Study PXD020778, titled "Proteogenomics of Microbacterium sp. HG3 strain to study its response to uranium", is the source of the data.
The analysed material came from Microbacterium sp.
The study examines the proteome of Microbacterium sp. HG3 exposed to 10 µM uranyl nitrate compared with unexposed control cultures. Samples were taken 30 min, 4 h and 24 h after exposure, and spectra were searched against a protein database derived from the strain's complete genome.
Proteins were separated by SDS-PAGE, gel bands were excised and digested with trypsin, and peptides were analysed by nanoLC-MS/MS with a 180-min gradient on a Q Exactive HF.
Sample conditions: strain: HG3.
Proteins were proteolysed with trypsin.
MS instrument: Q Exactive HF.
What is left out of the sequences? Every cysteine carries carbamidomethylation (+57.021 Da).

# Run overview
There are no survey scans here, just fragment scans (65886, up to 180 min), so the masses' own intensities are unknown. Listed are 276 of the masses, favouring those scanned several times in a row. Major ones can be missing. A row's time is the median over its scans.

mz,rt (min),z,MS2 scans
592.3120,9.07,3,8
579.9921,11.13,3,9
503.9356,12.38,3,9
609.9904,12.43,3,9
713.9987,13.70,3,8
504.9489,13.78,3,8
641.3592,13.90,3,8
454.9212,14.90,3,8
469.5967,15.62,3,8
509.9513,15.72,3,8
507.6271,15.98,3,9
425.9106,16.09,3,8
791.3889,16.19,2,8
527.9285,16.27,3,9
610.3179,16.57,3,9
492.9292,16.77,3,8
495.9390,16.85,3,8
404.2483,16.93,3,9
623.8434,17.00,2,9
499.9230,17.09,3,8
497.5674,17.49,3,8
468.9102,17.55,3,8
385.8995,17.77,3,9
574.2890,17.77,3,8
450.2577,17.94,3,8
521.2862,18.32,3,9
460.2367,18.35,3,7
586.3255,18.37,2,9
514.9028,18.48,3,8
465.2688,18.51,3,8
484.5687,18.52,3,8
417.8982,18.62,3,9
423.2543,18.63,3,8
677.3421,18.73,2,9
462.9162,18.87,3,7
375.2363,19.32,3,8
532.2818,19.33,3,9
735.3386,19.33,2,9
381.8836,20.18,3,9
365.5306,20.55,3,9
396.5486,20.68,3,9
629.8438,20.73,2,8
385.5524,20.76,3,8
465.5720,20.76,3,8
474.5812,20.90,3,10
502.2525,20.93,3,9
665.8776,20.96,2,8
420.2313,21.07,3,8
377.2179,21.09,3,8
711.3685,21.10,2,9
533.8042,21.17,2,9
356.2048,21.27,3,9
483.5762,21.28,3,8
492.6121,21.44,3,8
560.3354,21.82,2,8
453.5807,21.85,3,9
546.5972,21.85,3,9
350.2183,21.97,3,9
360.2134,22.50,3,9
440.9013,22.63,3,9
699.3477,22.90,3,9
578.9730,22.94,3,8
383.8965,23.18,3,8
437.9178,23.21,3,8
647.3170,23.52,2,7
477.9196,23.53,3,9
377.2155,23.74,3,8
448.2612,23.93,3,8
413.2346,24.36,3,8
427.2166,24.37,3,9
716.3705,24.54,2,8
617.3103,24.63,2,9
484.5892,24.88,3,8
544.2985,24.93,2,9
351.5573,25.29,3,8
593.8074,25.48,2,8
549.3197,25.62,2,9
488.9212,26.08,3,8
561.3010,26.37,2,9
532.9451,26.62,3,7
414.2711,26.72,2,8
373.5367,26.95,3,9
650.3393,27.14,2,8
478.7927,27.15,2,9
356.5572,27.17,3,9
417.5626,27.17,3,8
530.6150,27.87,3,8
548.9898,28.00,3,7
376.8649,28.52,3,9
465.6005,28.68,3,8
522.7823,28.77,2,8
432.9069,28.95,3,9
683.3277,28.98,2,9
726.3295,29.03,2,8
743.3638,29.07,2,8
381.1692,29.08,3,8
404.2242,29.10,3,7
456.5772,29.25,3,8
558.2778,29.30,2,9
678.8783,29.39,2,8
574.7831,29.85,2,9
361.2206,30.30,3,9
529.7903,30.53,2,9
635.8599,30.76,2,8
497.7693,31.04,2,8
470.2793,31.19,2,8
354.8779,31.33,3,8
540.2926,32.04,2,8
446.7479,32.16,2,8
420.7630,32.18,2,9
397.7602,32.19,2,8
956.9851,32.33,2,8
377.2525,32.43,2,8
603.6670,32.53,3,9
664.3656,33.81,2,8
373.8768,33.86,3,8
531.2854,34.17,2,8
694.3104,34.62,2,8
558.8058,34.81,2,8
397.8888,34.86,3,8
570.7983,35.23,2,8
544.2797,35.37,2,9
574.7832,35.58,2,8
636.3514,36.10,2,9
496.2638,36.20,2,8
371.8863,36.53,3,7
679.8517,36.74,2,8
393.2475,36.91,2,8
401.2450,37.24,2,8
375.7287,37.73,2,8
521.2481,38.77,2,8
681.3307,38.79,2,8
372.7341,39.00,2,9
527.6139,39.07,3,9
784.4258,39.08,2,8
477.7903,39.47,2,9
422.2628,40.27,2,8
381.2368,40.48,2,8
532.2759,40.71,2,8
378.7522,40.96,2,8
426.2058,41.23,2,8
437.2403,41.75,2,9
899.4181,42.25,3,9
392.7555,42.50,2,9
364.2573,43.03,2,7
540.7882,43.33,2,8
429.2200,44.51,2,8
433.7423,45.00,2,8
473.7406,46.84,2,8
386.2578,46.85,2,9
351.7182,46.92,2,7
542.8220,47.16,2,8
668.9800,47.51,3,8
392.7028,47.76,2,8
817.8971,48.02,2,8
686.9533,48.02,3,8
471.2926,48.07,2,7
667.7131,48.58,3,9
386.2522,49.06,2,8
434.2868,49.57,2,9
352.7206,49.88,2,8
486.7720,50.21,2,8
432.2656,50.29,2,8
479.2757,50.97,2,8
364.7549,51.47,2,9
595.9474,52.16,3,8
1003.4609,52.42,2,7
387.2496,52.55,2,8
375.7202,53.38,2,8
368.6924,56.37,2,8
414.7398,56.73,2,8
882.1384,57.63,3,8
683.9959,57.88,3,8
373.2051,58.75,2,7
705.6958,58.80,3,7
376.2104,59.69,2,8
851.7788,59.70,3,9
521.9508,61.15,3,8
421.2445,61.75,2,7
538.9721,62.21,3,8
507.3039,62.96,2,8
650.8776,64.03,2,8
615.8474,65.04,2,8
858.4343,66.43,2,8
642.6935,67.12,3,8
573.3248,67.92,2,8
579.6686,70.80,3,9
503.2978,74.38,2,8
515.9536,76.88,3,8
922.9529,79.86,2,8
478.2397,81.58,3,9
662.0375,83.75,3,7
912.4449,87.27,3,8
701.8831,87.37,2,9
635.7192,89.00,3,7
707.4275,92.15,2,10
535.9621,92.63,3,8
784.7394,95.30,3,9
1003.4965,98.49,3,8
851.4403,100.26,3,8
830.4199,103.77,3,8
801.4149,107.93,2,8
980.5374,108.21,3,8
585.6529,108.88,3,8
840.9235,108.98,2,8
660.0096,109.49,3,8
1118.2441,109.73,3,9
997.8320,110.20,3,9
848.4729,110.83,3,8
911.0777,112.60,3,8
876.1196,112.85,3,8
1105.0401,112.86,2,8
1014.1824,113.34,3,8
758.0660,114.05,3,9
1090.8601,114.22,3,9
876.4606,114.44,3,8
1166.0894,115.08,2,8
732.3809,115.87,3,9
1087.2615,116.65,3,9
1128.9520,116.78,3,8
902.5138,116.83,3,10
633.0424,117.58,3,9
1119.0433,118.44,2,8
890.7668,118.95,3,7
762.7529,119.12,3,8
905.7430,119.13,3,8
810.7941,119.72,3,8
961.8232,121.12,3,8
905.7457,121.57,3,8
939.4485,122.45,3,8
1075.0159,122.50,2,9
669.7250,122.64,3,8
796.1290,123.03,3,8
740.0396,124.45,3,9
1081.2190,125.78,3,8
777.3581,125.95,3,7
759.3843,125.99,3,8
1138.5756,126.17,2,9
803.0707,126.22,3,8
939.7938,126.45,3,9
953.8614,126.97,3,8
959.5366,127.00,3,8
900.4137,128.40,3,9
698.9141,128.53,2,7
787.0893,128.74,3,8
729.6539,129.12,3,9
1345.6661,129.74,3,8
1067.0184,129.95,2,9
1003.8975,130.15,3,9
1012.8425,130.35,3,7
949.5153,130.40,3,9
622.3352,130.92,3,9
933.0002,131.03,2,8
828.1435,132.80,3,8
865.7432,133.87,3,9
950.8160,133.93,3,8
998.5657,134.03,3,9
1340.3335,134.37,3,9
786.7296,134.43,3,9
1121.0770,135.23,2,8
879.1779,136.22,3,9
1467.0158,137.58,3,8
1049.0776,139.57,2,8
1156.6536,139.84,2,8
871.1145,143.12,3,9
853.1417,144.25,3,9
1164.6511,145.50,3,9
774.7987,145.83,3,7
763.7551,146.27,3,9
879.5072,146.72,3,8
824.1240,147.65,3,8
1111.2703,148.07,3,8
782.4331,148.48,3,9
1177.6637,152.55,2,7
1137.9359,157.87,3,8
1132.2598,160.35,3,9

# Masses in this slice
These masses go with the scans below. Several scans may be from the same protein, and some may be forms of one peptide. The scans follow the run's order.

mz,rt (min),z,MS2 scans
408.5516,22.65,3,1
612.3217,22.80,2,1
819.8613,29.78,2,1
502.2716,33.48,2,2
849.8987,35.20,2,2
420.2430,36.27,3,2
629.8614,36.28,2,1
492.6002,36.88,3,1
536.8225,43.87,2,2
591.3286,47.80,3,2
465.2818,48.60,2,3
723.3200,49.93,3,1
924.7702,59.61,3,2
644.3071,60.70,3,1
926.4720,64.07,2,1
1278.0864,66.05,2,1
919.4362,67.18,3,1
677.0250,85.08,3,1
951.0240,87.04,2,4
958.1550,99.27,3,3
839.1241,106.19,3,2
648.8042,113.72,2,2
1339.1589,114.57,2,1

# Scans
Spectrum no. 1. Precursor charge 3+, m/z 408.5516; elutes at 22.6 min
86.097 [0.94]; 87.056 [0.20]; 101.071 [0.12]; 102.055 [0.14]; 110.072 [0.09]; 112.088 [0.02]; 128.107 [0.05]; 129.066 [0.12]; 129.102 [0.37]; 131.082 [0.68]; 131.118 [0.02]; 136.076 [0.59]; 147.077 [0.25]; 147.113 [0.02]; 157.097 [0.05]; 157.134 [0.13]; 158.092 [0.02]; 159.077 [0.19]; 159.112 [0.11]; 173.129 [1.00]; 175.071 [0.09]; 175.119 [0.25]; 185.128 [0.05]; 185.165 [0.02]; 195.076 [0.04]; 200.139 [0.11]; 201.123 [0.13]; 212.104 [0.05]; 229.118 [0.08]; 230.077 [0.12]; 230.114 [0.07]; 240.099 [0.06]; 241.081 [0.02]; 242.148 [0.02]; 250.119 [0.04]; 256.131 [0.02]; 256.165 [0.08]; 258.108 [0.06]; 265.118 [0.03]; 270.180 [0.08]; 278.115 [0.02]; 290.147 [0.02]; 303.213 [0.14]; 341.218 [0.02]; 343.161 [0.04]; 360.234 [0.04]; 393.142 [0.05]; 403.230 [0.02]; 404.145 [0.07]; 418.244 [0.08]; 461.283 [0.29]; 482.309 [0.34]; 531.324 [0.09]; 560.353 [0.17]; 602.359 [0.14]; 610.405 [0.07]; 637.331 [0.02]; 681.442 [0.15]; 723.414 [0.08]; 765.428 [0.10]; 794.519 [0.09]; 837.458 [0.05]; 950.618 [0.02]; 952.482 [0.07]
Top candidate: SALDNYVTGKR
Probability: 99%
Marked peaks:
86.097 Imm-L/I
87.056 Imm-N
112.088 Imm-R-NH3
131.082 a_2
136.076 Imm-Y
157.134 internal AL-CO
158.092 y_1-NH3
159.077 b_2
175.119 y_1
185.128 internal AL
229.118 internal LD
230.077 internal DN
250.119 internal NY-CO
278.115 internal NY
303.213 y_2
343.161 internal LDN
360.234 y_3
393.142 internal DNY
461.283 y_4
560.353 y_5
723.414 y_6
837.458 y_7
952.482 y_8
Probable second peptide in the scan: SLQEYALDRK [z=3] - y_1 147.113, b_2 201.123, y_3 418.244, y_4 531.324, y_5 602.359, y_6 765.428

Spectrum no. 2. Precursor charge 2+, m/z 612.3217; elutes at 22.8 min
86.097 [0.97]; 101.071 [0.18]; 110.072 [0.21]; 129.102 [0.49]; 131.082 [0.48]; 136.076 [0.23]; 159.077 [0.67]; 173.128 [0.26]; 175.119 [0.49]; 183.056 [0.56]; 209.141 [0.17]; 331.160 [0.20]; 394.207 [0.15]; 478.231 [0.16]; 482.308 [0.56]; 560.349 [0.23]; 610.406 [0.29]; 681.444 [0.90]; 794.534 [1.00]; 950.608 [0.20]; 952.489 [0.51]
The same neutral mass as scan 1, in a different charge state and at about the same time. Shared peaks include that scan's b_2, y_1, y_5 and y_8.
Top candidate: SALDNYVTGKR
Probability: 90%
Marked peaks:
86.097 Imm-L/I
131.082 a_2
136.076 Imm-Y
159.077 b_2
175.119 y_1
478.231 internal NYVT
560.349 y_5
952.489 y_8

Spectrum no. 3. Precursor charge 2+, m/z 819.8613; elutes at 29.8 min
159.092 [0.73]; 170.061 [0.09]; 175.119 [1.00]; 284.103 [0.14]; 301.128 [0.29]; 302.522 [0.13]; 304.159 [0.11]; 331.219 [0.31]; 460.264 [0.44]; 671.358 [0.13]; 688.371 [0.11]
Top candidate: WNENYEDIDERR
Probability: 90%
Marked peaks:
159.092 Imm-W
175.119 y_1
284.103 b_2-NH3
301.128 b_2
331.219 y_2
460.264 y_3
688.371 y_5

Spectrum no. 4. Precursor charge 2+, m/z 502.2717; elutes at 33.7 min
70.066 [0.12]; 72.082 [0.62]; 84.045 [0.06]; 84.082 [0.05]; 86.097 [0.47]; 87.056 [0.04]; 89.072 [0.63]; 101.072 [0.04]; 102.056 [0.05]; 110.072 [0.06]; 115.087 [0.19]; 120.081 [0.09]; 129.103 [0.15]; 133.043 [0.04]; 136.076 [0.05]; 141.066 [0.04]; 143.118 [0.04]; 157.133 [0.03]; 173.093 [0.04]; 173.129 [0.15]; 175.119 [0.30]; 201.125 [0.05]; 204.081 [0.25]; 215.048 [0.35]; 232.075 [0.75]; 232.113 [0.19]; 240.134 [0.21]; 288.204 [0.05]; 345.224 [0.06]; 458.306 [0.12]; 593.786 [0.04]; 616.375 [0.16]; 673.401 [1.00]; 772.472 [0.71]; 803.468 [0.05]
Top candidate: ACVGSALGIR
Probability: 99%
Marked peaks:
72.082 Imm-V
86.097 Imm-L/I
133.043 Imm-C(cam)
175.119 y_1
204.081 a_2
232.075 b_2
288.204 y_2
345.224 y_3
458.306 y_4
616.375 y_6
673.401 y_7
772.472 y_8

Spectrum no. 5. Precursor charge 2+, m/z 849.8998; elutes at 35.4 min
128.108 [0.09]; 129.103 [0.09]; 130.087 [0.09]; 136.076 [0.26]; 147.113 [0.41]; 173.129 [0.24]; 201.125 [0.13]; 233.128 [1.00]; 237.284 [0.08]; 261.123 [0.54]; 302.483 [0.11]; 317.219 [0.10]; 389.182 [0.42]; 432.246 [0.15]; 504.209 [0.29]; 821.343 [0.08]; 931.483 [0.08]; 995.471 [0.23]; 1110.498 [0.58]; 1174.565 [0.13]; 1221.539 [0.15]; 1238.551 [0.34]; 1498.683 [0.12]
Top candidate: VTPYQDTTDM(ox)VDAVK
Probability: 99%
Marked peaks:
129.103 y_1-H2O
130.087 y_1-NH3
136.076 Imm-Y
147.113 y_1
173.129 a_2
201.125 b_2
233.128 internal PY-CO
261.123 internal PY
317.219 y_3
389.182 internal PYQ
432.246 y_4
504.209 internal PYQD
995.471 y_9
1110.498 y_10
1174.565 y_11-CH4SO
1221.539 y_11-NH3
1238.551 y_11
1498.683 y_13

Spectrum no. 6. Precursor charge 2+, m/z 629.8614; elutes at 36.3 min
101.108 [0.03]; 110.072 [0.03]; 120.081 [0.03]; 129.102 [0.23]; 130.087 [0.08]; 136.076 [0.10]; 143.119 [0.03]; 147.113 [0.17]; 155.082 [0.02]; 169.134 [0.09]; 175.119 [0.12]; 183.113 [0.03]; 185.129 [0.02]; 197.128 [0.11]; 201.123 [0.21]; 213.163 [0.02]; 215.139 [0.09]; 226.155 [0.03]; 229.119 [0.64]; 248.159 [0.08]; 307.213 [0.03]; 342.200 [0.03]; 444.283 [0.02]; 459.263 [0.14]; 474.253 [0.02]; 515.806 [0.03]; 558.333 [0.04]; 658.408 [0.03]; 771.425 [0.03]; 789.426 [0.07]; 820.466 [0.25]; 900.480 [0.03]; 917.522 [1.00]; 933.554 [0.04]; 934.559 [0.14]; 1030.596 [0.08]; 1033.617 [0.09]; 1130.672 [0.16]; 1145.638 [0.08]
Top candidate: IDLPGYRPVTK
Probability: 98%
Marked peaks:
101.108 Imm-K
129.102 y_1-H2O
130.087 y_1-NH3
136.076 Imm-Y
147.113 y_1
155.082 internal PG
169.134 internal PV-CO
197.128 internal PV
201.123 a_2
229.119 b_2
248.159 y_2
342.200 b_3
444.283 y_4
459.263 y_8++
515.806 y_9++
820.466 y_7
917.522 y_8
1030.596 y_9
1145.638 y_10

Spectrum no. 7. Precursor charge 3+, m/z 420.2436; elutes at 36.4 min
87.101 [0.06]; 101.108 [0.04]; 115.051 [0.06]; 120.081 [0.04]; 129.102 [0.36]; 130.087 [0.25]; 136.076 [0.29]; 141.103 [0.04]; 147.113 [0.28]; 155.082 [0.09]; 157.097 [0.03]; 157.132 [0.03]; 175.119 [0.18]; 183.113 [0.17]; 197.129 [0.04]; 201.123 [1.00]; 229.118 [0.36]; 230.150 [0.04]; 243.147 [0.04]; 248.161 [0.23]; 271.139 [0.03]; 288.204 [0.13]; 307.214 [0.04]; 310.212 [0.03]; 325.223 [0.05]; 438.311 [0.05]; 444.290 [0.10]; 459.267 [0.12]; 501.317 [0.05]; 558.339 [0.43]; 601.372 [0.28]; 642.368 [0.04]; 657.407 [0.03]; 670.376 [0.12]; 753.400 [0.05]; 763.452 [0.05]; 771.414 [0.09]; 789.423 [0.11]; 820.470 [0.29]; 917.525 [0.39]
The same neutral mass as scan 6, at another charge and at about the same time. The peaks in common include that scan's b_2, y_1, y_2, y_4, y_7, y_8 and y_8++.
Top candidate: IDLPGYRPVTK
Probability: 80%
Close rivals: VELPGYRPVTK, probability 20%
Different peptides fit this precursor.
Marked peaks, taking the likeliest candidate:
101.108 Imm-K
129.102 y_1-H2O
130.087 y_1-NH3
136.076 Imm-Y
147.113 y_1
155.082 internal PG
197.129 internal PV
201.123 a_2
229.118 b_2
230.150 y_2-H2O
248.161 y_2
444.290 y_4
459.267 y_8++
763.452 y_6
820.470 y_7
917.525 y_8

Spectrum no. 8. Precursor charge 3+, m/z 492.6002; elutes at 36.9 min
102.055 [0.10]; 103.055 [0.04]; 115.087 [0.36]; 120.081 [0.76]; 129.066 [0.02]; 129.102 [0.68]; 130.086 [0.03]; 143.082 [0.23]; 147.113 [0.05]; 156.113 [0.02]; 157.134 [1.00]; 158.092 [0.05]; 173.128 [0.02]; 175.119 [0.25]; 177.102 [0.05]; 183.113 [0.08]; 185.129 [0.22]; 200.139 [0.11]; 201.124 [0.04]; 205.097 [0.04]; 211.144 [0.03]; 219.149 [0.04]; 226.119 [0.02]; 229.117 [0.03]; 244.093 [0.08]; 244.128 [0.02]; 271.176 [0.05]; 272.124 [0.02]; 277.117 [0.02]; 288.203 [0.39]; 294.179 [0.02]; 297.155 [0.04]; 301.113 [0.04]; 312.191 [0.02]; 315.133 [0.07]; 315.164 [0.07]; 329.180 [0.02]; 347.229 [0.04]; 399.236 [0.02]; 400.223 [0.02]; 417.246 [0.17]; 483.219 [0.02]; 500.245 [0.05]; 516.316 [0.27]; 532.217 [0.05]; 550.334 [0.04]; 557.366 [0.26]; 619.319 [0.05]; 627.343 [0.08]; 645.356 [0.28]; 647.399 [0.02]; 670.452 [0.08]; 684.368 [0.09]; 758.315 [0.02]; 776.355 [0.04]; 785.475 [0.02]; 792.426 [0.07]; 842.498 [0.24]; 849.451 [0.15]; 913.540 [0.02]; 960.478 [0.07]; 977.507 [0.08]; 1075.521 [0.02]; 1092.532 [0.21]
Top candidate: AIAKDQGFEVEIR
Probability: 99%
Marked peaks:
102.055 Imm-E
120.081 Imm-F
157.134 a_2
158.092 y_1-NH3
175.119 y_1
177.102 internal GF-CO
185.129 b_2
200.139 internal AK
201.124 internal EV-CO
205.097 internal GF
229.117 internal EV
244.093 internal DQ
244.128 internal KD
271.176 y_2-NH3
277.117 internal FE
288.203 y_2
301.113 internal DQG
315.164 internal AKD
399.236 y_3-H2O
400.223 y_3-NH3
417.246 y_3
516.316 y_4
627.343 b_6
645.356 y_5
684.368 b_7
792.426 y_6
849.451 y_7
960.478 b_9
977.507 y_8
1092.532 y_9
Probable second peptide in the scan: AAGDIPLTVK [z=2] - b_2 143.082, y_1 147.113, b_4 315.133, y_3 347.229, y_5 557.366, y_6 670.452, y_7 785.475, y_8 842.498, y_9 913.540

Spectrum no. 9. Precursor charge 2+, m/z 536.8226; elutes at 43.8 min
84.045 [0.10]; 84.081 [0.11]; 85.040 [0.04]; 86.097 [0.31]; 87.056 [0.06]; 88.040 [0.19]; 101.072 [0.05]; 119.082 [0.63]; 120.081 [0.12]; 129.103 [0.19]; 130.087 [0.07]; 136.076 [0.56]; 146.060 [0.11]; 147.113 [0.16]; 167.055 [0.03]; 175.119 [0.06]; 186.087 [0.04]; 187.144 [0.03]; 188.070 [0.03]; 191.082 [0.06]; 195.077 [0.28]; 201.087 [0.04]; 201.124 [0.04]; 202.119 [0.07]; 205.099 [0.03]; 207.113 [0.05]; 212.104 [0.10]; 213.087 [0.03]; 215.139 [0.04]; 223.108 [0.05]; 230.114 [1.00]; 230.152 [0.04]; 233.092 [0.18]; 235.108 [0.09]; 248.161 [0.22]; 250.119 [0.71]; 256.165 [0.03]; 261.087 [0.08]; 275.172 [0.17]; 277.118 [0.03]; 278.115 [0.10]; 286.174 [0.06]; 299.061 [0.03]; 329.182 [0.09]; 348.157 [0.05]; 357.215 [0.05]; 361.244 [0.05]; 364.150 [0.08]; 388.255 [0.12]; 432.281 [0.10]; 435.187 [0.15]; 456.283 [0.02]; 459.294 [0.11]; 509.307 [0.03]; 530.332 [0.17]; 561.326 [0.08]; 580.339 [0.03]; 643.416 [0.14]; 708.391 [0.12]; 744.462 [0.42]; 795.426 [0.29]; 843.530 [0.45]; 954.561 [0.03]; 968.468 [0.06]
Top candidate: TQVTLAALGAK
Probability: 99%
Marked peaks:
84.045 Imm-Q-NH3
84.081 Imm-K-NH3
86.097 Imm-L/I
101.072 Imm-Q
129.103 y_1-H2O
130.087 y_1-NH3
147.113 y_1
201.124 y_2-NH3
202.119 a_2
212.104 b_2-H2O
213.087 b_2-NH3
230.114 b_2
230.152 y_5++
256.165 internal LAA
275.172 y_3
286.174 internal TLA
329.182 b_3
357.215 internal TLAA
388.255 y_4
459.294 y_5
530.332 y_6
643.416 y_7
744.462 y_8
843.530 y_9
954.561 y_10-NH3
Probable second peptide in the scan: NYSFEAITK [z=2] - y_2 248.161, b_2 278.115, y_3 361.244, y_4 432.281, y_5 561.326, y_6 708.391, y_7 795.426

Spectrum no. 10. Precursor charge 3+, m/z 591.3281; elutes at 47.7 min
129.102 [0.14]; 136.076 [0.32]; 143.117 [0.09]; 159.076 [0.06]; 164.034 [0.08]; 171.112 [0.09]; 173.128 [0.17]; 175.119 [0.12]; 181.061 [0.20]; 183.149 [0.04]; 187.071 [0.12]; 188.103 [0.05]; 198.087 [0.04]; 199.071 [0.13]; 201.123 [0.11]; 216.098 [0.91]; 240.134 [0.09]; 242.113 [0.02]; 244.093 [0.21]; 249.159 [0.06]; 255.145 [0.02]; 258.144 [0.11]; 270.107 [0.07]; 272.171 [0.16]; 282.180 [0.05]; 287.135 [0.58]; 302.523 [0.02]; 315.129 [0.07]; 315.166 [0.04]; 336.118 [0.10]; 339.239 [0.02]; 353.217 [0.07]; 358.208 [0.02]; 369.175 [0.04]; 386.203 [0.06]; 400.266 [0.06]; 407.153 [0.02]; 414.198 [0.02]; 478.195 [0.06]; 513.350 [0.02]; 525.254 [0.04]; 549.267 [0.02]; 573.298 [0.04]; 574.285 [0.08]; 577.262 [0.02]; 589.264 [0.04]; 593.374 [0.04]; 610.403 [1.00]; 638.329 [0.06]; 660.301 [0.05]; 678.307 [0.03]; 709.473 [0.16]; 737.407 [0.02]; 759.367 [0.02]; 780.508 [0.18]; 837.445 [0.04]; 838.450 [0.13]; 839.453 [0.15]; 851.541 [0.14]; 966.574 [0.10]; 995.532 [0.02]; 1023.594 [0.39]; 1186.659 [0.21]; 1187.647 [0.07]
Top candidate: SQAVSLYGDAAVPLKPR
Probability: 99%
Marked peaks:
136.076 Imm-Y
143.117 internal AV-CO
159.076 internal DA-CO
171.112 internal AV
173.128 internal SL-CO
175.119 y_1
187.071 internal DA
188.103 a_2
198.087 b_2-H2O
199.071 b_2-NH3
201.123 internal SL
216.098 b_2
240.134 internal AVS-H2O
244.093 internal GDA
255.145 y_2-NH3
258.144 internal AVS
270.107 b_3-NH3
272.171 y_2
287.135 b_3
315.129 internal GDAA
336.118 internal YGD
339.239 internal PLK
358.208 a_4
369.175 b_4-NH3
386.203 b_4
400.266 y_3
407.153 internal YGDA
513.350 y_4
593.374 y_5-NH3
610.403 y_5
709.473 y_6
780.508 y_7
851.541 y_8
966.574 y_9
1023.594 y_10
1186.659 y_11

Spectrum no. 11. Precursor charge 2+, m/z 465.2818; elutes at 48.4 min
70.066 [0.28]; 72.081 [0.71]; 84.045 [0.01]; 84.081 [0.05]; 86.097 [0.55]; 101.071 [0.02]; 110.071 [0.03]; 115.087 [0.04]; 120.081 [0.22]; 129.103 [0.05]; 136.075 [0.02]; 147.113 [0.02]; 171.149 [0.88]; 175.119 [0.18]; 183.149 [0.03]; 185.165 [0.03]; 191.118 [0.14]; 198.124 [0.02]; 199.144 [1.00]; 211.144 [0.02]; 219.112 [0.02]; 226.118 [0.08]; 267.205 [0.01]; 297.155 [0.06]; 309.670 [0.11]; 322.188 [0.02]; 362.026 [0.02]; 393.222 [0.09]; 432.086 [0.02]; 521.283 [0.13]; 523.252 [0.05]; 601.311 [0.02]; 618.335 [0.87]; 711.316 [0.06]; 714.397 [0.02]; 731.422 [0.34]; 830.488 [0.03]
Top candidate: VVLPQAFR
Probability: 99%
Marked peaks:
70.066 Imm-P
72.081 Imm-V
84.045 Imm-Q-NH3
86.097 Imm-L/I
101.071 Imm-Q
120.081 Imm-F
171.149 a_2
175.119 y_1
183.149 internal LP-CO
191.118 internal AF-CO
198.124 internal PQ-CO
199.144 b_2
211.144 internal LP
219.112 internal AF
226.118 internal PQ
297.155 internal PQA
309.670 y_5++
322.188 y_2
393.222 y_3
521.283 y_4
601.311 y_5-NH3
618.335 y_5
714.397 y_6-NH3
731.422 y_6
830.488 y_7

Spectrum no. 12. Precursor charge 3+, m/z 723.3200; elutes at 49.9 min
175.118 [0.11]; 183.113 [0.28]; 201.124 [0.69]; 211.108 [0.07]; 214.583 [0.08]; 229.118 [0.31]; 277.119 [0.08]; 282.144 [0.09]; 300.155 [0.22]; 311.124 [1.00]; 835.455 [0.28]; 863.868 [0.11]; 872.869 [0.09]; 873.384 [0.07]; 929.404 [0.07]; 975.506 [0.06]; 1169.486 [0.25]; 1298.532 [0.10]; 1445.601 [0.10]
Top candidate: EVAFESGVRHDADTDDLYE
Probability: 90%
Marked peaks:
201.124 a_2
211.108 b_2-H2O
229.118 b_2
277.119 internal FE
282.144 b_3-H2O
300.155 b_3
311.124 y_2
863.868 b_16-H2O++
872.869 b_16++
929.404 b_17++
975.506 b_9

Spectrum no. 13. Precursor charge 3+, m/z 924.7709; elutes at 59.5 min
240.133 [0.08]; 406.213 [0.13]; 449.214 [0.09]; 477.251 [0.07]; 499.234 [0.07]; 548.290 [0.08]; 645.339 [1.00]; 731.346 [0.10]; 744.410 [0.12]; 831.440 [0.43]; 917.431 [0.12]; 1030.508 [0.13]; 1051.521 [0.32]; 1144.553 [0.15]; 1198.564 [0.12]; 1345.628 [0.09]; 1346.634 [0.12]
Top candidate: YERPNAWLNSGGAGTM(ox)GYSVPAAMGAK
Probability: 99%
Marked peaks:
240.133 internal PAA
406.213 y_4
449.214 b_3
477.251 y_5
499.234 internal PAAMGA
548.290 y_6
645.339 y_7
731.346 b_6
744.410 y_8
831.440 y_9
917.431 b_7
1030.508 b_8
1051.521 y_11
1144.553 b_9
1198.564 y_12
1345.628 b_12
1346.634 b_12 M+1

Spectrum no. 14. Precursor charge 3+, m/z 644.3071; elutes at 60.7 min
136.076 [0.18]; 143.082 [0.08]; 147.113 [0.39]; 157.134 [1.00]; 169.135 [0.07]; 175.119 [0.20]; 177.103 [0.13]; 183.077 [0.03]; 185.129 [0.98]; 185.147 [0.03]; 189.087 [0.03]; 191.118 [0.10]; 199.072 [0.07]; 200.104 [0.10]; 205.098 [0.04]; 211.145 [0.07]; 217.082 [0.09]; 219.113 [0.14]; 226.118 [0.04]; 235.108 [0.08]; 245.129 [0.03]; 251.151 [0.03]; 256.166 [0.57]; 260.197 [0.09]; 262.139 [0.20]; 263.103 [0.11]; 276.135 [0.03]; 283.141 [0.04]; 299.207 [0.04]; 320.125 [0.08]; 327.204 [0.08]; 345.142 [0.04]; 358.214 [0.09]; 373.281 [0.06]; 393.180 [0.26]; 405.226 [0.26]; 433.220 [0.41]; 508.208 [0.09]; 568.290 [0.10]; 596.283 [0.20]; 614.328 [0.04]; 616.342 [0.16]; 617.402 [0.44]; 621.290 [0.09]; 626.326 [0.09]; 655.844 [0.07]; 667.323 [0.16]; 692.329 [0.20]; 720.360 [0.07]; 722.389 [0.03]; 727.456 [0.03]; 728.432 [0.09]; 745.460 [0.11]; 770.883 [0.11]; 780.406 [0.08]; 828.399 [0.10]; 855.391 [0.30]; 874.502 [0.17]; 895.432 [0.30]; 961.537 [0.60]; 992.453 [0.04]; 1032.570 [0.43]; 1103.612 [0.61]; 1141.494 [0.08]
Top candidate: AGFDTETFATTLSERER
Probability: 80%
Marked peaks:
175.119 y_1
276.135 b_3
655.844 y_11++
720.360 y_12++
770.883 y_13++
828.399 y_14++
Probable second peptide in the scan: ALAASEQPFLLK [z=2] - y_1 147.113, b_2 185.129, b_3 256.166, y_2 260.197, b_4 327.204, y_3 373.281, y_5 617.402, y_6 745.460, y_7 874.502, y_8 961.537, y_9 1032.570, y_10 1103.612

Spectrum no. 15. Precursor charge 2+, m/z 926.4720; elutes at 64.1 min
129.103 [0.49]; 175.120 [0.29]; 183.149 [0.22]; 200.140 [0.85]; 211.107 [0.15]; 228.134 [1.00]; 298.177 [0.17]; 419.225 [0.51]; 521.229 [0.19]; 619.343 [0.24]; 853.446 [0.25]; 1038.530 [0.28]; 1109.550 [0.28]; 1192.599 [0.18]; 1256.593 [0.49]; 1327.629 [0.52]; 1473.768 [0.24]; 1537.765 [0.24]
Top candidate: NISPLAM(ox)ANAYATVASGGK
Probability: 99%
Marked peaks:
129.103 y_1-H2O
200.140 a_2
211.107 b_2-NH3
228.134 b_2
298.177 internal ISP
419.225 y_5
619.343 y_7
853.446 y_9
1038.530 y_11
1109.550 y_12
1192.599 y_13-CH4SO
1256.593 y_13
1327.629 y_14
1473.768 y_16-CH4SO
1537.765 y_16

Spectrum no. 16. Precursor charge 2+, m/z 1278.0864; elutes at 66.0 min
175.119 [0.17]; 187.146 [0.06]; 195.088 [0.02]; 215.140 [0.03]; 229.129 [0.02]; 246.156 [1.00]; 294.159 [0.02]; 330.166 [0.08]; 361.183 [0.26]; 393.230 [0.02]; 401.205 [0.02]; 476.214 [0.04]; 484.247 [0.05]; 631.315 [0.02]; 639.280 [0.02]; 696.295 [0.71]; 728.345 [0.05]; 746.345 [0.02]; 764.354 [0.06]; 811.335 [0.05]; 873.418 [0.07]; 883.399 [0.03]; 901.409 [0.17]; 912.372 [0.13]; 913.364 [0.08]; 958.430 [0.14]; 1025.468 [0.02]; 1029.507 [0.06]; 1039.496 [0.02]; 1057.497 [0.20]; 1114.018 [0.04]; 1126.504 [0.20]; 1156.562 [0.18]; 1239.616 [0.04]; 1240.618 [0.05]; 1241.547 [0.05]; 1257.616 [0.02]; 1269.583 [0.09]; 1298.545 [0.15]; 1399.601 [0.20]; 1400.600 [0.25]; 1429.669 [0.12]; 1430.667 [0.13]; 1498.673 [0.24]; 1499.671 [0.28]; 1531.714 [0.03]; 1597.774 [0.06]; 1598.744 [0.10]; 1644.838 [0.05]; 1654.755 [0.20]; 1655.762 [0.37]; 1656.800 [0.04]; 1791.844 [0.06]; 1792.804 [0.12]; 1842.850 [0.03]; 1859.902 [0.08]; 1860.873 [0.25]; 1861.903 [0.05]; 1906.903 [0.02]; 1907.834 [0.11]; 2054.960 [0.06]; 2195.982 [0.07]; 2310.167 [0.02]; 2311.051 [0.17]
Top candidate: TLDATFDHGVVTGDTITDGYDDAR
Probability: 99%
Marked peaks:
175.119 y_1
187.146 a_2
195.088 internal HG
215.140 b_2
229.129 y_2-NH3
246.156 y_2
294.159 internal HGV
330.166 b_3
361.183 y_3
401.205 b_4
476.214 y_4
484.247 b_5-H2O
631.315 b_6-H2O
639.280 y_5
696.295 y_6
746.345 b_7-H2O
764.354 b_7
811.335 y_7
873.418 a_8
883.399 b_8-H2O
901.409 b_8
912.372 y_8
958.430 b_9
1025.468 y_9
1029.507 a_10
1039.496 b_10-H2O
1057.497 b_10
1126.504 y_10
1156.562 b_11
1239.616 b_12-H2O
1240.618 b_12-H2O M+1
1241.547 y_11
1257.616 b_12
1269.583 parent-NH3++
1298.545 y_12
1399.601 y_13
1400.600 y_13 M+1
1429.669 b_14
1430.667 b_14 M+1
1498.673 y_14
1499.671 y_14 M+1
1654.755 y_16
1655.762 y_16 M+1
1791.844 y_17
1859.902 b_18

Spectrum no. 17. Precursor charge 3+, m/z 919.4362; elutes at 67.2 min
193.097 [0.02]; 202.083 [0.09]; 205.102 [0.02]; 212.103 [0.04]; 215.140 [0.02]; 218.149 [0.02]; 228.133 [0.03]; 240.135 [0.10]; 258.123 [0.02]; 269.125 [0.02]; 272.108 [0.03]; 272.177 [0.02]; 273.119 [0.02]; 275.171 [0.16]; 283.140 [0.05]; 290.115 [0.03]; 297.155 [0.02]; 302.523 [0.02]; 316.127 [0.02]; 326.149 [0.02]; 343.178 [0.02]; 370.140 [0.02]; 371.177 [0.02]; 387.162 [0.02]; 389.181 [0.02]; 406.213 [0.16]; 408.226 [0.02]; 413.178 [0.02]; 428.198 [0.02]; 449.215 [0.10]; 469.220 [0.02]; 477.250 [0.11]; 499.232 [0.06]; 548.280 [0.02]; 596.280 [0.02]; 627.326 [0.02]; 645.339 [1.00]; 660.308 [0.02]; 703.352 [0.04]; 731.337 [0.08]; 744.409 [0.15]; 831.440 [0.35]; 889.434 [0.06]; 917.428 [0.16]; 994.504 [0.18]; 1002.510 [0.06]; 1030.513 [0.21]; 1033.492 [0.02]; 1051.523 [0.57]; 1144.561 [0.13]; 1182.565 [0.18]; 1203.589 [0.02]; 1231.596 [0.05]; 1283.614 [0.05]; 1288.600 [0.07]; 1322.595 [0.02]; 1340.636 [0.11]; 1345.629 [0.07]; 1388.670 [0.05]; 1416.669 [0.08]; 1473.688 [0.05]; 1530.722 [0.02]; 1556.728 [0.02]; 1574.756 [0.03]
Compared with scan 13, this peptide measures about 16.00 Da lighter. The peaks in common include scan 13's b_9, b_12, y_4, y_5, y_7, y_8, y_9 and y_11. Shifted by that mass: scan 13's y_12 to 1182.565.
Top candidate: YERPNAWLNSGGAGTMGYSVPAAMGAK
Probability: 99%
Marked peaks:
202.083 internal NS
212.103 internal PN
218.149 y_2
228.133 internal LN
240.135 internal PAA
258.123 internal AW
272.108 internal GTM-H2O
273.119 internal SGGA
275.171 y_3
283.140 internal PNA
290.115 internal GTM
316.127 internal NSGG
371.177 internal PAAM
406.213 y_4
428.198 internal PAAMG
449.215 b_3
469.220 internal PNAW
477.250 y_5
499.232 internal PAAMGA
645.339 y_7
660.308 b_5
744.409 y_8
831.440 y_9
889.434 a_7
917.428 b_7
994.504 y_10
1030.513 b_8
1051.523 y_11
1144.561 b_9
1182.565 y_12
1203.589 a_10
1231.596 b_10
1283.614 y_13
1288.600 b_11
1340.636 y_14
1345.629 b_12
1388.670 a_13
1416.669 b_13
1473.688 b_14
1556.728 b_15-H2O

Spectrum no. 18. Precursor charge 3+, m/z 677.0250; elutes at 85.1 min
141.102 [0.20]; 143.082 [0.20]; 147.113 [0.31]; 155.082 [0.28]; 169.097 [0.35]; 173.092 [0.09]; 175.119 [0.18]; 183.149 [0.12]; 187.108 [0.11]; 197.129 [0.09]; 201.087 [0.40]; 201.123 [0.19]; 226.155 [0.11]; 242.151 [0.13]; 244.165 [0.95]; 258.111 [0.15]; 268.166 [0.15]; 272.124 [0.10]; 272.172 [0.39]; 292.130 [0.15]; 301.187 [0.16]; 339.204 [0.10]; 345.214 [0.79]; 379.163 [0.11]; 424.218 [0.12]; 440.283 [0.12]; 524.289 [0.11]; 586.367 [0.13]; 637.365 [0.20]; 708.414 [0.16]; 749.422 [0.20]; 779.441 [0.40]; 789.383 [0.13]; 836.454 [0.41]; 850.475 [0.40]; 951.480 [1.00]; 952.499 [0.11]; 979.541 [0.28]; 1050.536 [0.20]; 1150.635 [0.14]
Top candidate: GPIQQLAAAEVDSYQLTPK
Probability: 99%
Marked peaks:
143.082 internal AA
147.113 y_1
155.082 b_2
173.092 internal AE-CO
201.087 internal AE
226.155 y_2-H2O
242.151 internal IQ
244.165 y_2
268.166 b_3
272.124 internal AAE
292.130 internal YQ
339.204 internal PIQ
345.214 y_3
379.163 internal SYQ
440.283 y_4-H2O
524.289 b_5
586.367 y_5
637.365 b_6
708.414 b_7
749.422 y_6
779.441 b_8
836.454 y_7
850.475 b_9
951.480 y_8
1050.536 y_9

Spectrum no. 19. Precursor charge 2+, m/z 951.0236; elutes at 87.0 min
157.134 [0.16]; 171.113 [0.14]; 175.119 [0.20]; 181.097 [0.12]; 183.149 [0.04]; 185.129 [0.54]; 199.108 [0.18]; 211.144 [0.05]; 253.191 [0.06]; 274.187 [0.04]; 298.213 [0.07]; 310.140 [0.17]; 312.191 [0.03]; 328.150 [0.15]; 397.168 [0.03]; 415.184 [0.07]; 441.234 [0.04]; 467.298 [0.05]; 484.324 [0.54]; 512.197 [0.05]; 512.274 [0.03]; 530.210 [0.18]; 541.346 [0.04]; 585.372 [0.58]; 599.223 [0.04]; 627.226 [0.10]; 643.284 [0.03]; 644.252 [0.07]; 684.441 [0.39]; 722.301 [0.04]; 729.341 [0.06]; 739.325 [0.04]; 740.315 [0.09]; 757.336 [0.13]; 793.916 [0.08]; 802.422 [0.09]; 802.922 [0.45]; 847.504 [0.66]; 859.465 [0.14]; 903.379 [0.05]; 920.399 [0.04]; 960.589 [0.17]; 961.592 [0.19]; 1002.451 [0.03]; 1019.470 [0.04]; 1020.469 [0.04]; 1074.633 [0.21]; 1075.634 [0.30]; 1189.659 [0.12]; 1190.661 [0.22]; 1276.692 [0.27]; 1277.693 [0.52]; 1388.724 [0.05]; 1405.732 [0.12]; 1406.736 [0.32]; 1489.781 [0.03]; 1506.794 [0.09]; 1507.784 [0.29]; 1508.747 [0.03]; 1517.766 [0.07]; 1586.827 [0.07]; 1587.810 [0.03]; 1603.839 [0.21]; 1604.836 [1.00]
Top candidate: LALPTESDNLYVTPLVR
Probability: 99%
Marked peaks:
157.134 a_2
171.113 internal PT-CO
175.119 y_1
181.097 internal PT-H2O
183.149 internal LP-CO
185.129 b_2
199.108 internal PT
211.144 internal LP
274.187 y_2
298.213 b_3
310.140 internal PTE-H2O
312.191 internal LPT
328.150 internal PTE
415.184 internal PTES
441.234 internal LPTE
467.298 y_4-NH3
484.324 y_4
530.210 internal PTESD
585.372 y_5
644.252 internal PTESDN
684.441 y_6
802.422 y_14++
847.504 y_7
960.589 y_8
961.592 y_8 M+1
1074.633 y_9
1189.659 y_10
1276.692 y_11
1405.732 y_12
1506.794 y_13
1603.839 y_14

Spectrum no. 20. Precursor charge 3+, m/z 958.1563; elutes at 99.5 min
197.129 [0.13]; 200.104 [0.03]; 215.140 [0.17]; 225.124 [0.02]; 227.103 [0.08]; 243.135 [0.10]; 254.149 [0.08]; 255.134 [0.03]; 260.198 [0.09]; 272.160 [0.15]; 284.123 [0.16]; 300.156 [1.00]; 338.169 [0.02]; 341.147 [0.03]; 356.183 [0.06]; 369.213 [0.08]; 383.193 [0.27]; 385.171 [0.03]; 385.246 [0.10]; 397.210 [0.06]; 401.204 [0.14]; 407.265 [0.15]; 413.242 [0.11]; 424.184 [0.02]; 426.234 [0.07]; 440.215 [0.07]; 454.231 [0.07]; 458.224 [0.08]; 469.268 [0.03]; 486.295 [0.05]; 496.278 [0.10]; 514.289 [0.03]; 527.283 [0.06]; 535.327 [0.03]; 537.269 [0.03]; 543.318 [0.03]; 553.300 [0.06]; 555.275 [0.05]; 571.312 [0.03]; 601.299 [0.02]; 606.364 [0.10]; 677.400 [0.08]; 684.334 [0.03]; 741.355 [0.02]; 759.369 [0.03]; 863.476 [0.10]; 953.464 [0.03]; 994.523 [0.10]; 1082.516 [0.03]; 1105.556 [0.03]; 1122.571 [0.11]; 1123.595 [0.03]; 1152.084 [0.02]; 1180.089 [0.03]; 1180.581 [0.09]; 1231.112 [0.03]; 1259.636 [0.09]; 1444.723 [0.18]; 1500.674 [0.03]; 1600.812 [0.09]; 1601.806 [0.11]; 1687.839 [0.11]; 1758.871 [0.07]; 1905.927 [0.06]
Top candidate: IGELTGPEGIFASGVGQHQMWAAQFIK
Probability: 99%
Marked peaks:
197.129 internal LT-H2O
200.104 internal AQ
215.140 internal LT
225.124 internal EL-H2O
227.103 internal PE
243.135 internal EL
260.198 y_2
272.160 a_3
284.123 internal GPE
300.156 b_3
341.147 internal GPEG
369.213 internal LTGP
385.171 internal TGPE
385.246 a_4
397.210 internal PEGI
401.204 internal GELT
407.265 y_3
413.242 b_4
486.295 a_5
496.278 b_5-H2O
514.289 b_5
535.327 y_4
543.318 a_6
553.300 b_6-H2O
571.312 b_6
606.364 y_5
677.400 y_6
863.476 y_7
953.464 y_17++
994.523 y_8
1105.556 y_9-NH3
1122.571 y_9
1180.089 y_22++
1180.581 y_22++ M+1
1259.636 y_10
1444.723 y_12
1600.812 y_14
1601.806 y_14 M+1
1687.839 y_15
1758.871 y_16
1905.927 y_17

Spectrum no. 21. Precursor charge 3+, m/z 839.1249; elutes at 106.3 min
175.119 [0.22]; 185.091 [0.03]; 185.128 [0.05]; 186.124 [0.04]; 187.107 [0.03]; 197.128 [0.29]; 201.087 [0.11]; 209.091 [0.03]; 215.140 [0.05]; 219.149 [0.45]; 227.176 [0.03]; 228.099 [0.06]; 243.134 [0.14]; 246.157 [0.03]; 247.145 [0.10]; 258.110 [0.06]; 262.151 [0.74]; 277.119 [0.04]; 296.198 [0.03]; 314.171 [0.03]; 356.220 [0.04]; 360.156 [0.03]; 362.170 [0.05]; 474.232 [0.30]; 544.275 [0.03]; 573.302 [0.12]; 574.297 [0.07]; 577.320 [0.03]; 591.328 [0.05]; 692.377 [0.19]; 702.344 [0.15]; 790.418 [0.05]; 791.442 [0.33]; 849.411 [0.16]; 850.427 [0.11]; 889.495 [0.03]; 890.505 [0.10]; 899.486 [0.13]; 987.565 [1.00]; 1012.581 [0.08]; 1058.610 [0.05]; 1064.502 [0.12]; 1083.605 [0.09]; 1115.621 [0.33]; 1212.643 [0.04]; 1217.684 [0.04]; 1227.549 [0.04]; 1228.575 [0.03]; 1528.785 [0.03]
Top candidate: GKASAELLELAESTGAPVVTTLMAR
Probability: 90%
Marked peaks:
175.119 y_1
185.128 internal LA
186.124 b_2
197.128 internal PV
201.087 internal AE
215.140 internal TL
227.176 internal LL
243.134 internal EL
246.157 y_2
296.198 internal PVV
314.171 internal AEL
356.220 internal ELL
544.275 b_6
574.297 y_5-NH3
591.328 y_5
692.377 y_6
791.442 y_7
890.505 y_8
899.486 b_9
987.565 y_9
1012.581 b_10
1058.610 y_10
1083.605 b_11
1115.621 y_11
1212.643 b_12
1528.785 b_16

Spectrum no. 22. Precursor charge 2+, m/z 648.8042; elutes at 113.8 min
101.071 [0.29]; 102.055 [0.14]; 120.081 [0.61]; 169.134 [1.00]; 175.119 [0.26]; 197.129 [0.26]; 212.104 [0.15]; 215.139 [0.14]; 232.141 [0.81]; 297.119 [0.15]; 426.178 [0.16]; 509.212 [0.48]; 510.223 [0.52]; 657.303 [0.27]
Top candidate: (pyro)-QWQTLFYDGR
Probability: 99%
Marked peaks:
101.071 Imm-Q
120.081 Imm-F
175.119 y_1
197.129 internal TL-H2O
215.139 internal TL
232.141 y_2
426.178 b_3
509.212 b_4-H2O
657.303 y_5

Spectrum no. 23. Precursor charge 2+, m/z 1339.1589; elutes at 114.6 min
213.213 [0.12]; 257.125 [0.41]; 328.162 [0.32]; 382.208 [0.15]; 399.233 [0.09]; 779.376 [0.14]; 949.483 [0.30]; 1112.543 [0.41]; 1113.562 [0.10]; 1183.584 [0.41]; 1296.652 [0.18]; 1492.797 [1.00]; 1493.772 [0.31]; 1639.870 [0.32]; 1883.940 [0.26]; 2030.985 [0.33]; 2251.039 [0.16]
Top candidate: AGQAVGYFEDFPVLAYGIQQGSGFR
Probability: 99%
Marked peaks:
257.125 b_3
328.162 b_4
779.376 y_7
949.483 y_9
1112.543 y_10
1183.584 y_11
1296.652 y_12
1492.797 y_14
1639.870 y_15
1883.940 y_17
2030.985 y_18
2251.039 y_20

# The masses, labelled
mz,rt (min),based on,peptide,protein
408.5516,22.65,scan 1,SALDNYVTGKR,HTH cro/C1-type domain-containing protein (A0A4Y4B696)
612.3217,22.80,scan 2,SALDNYVTGKR,HTH cro/C1-type domain-containing protein (A0A4Y4B696)
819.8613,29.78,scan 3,WNENYEDIDERR,-
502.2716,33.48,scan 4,ACVGSALGIR,-
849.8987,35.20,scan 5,VTPYQDTTDM(ox)VDAVK,Amino acid ABC transporter substrate-binding protein/permease (A0AAJ6ARJ2)
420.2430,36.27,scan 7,IDLPGYRPVTK (uncertain),"Acetolactate synthase (A0AAJ5SGX7), if the peptide is right"
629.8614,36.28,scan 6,IDLPGYRPVTK,Acetolactate synthase (A0AAJ5SGX7)
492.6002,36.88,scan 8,AIAKDQGFEVEIR,Amino acid ABC transporter substrate-binding protein/permease (A0AAJ6ARJ2)
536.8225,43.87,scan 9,TQVTLAALGAK,-
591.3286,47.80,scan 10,SQAVSLYGDAAVPLKPR,-
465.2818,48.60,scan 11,VVLPQAFR,Amino acid ABC transporter substrate-binding protein/permease (A0AAJ6ARJ2)
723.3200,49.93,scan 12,EVAFESGVRHDADTDDLYE,HTH cro/C1-type domain-containing protein (A0A4Y4B696)
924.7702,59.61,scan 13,YERPNAWLNSGGAGTM(ox)GYSVPAAMGAK,Acetolactate synthase (A0AAJ5SGX7)
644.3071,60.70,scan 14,AGFDTETFATTLSERER (uncertain),-
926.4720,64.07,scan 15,NISPLAM(ox)ANAYATVASGGK,-
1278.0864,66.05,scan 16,TLDATFDHGVVTGDTITDGYDDAR,-
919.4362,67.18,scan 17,YERPNAWLNSGGAGTMGYSVPAAMGAK,Acetolactate synthase (A0AAJ5SGX7)
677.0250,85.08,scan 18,GPIQQLAAAEVDSYQLTPK,-
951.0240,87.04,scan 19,LALPTESDNLYVTPLVR,-
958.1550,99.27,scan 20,IGELTGPEGIFASGVGQHQMWAAQFIK,Acetolactate synthase (A0AAJ5SGX7)
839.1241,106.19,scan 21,GKASAELLELAESTGAPVVTTLMAR,Acetolactate synthase (A0AAJ5SGX7)
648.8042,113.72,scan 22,(pyro)-QWQTLFYDGR,Acetolactate synthase (A0AAJ5SGX7)
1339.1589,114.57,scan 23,AGQAVGYFEDFPVLAYGIQQGSGFR,Amino acid ABC transporter substrate-binding protein/permease (A0AAJ6ARJ2)

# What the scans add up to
- Scans 1, 2 and 12: 2 peptides of HTH cro/C1-type domain-containing protein (MLI01_06390, A0A4Y4B696, Microbacterium maritypicum). These scans cover residues 53-63 and 120-138 of its 138 residues.
- Scans 5, 8, 11 and 23: 4 peptides of Amino acid ABC transporter substrate-binding protein/permease (PWF71_02280, A0AAJ6ARJ2, Microbacterium maritypicum). These scans cover residues 79-91, 179-218 and 412-419 of its 492 residues.
- Scans 6, 13, 17, 20, 21 and 22: 5 peptides of Acetolactate synthase (PWF71_09400, A0AAJ5SGX7, Microbacterium maritypicum). These scans cover residues 196-206, 236-260, 397-450 and 499-508 of its 600 residues. Scan 7 may belong here too.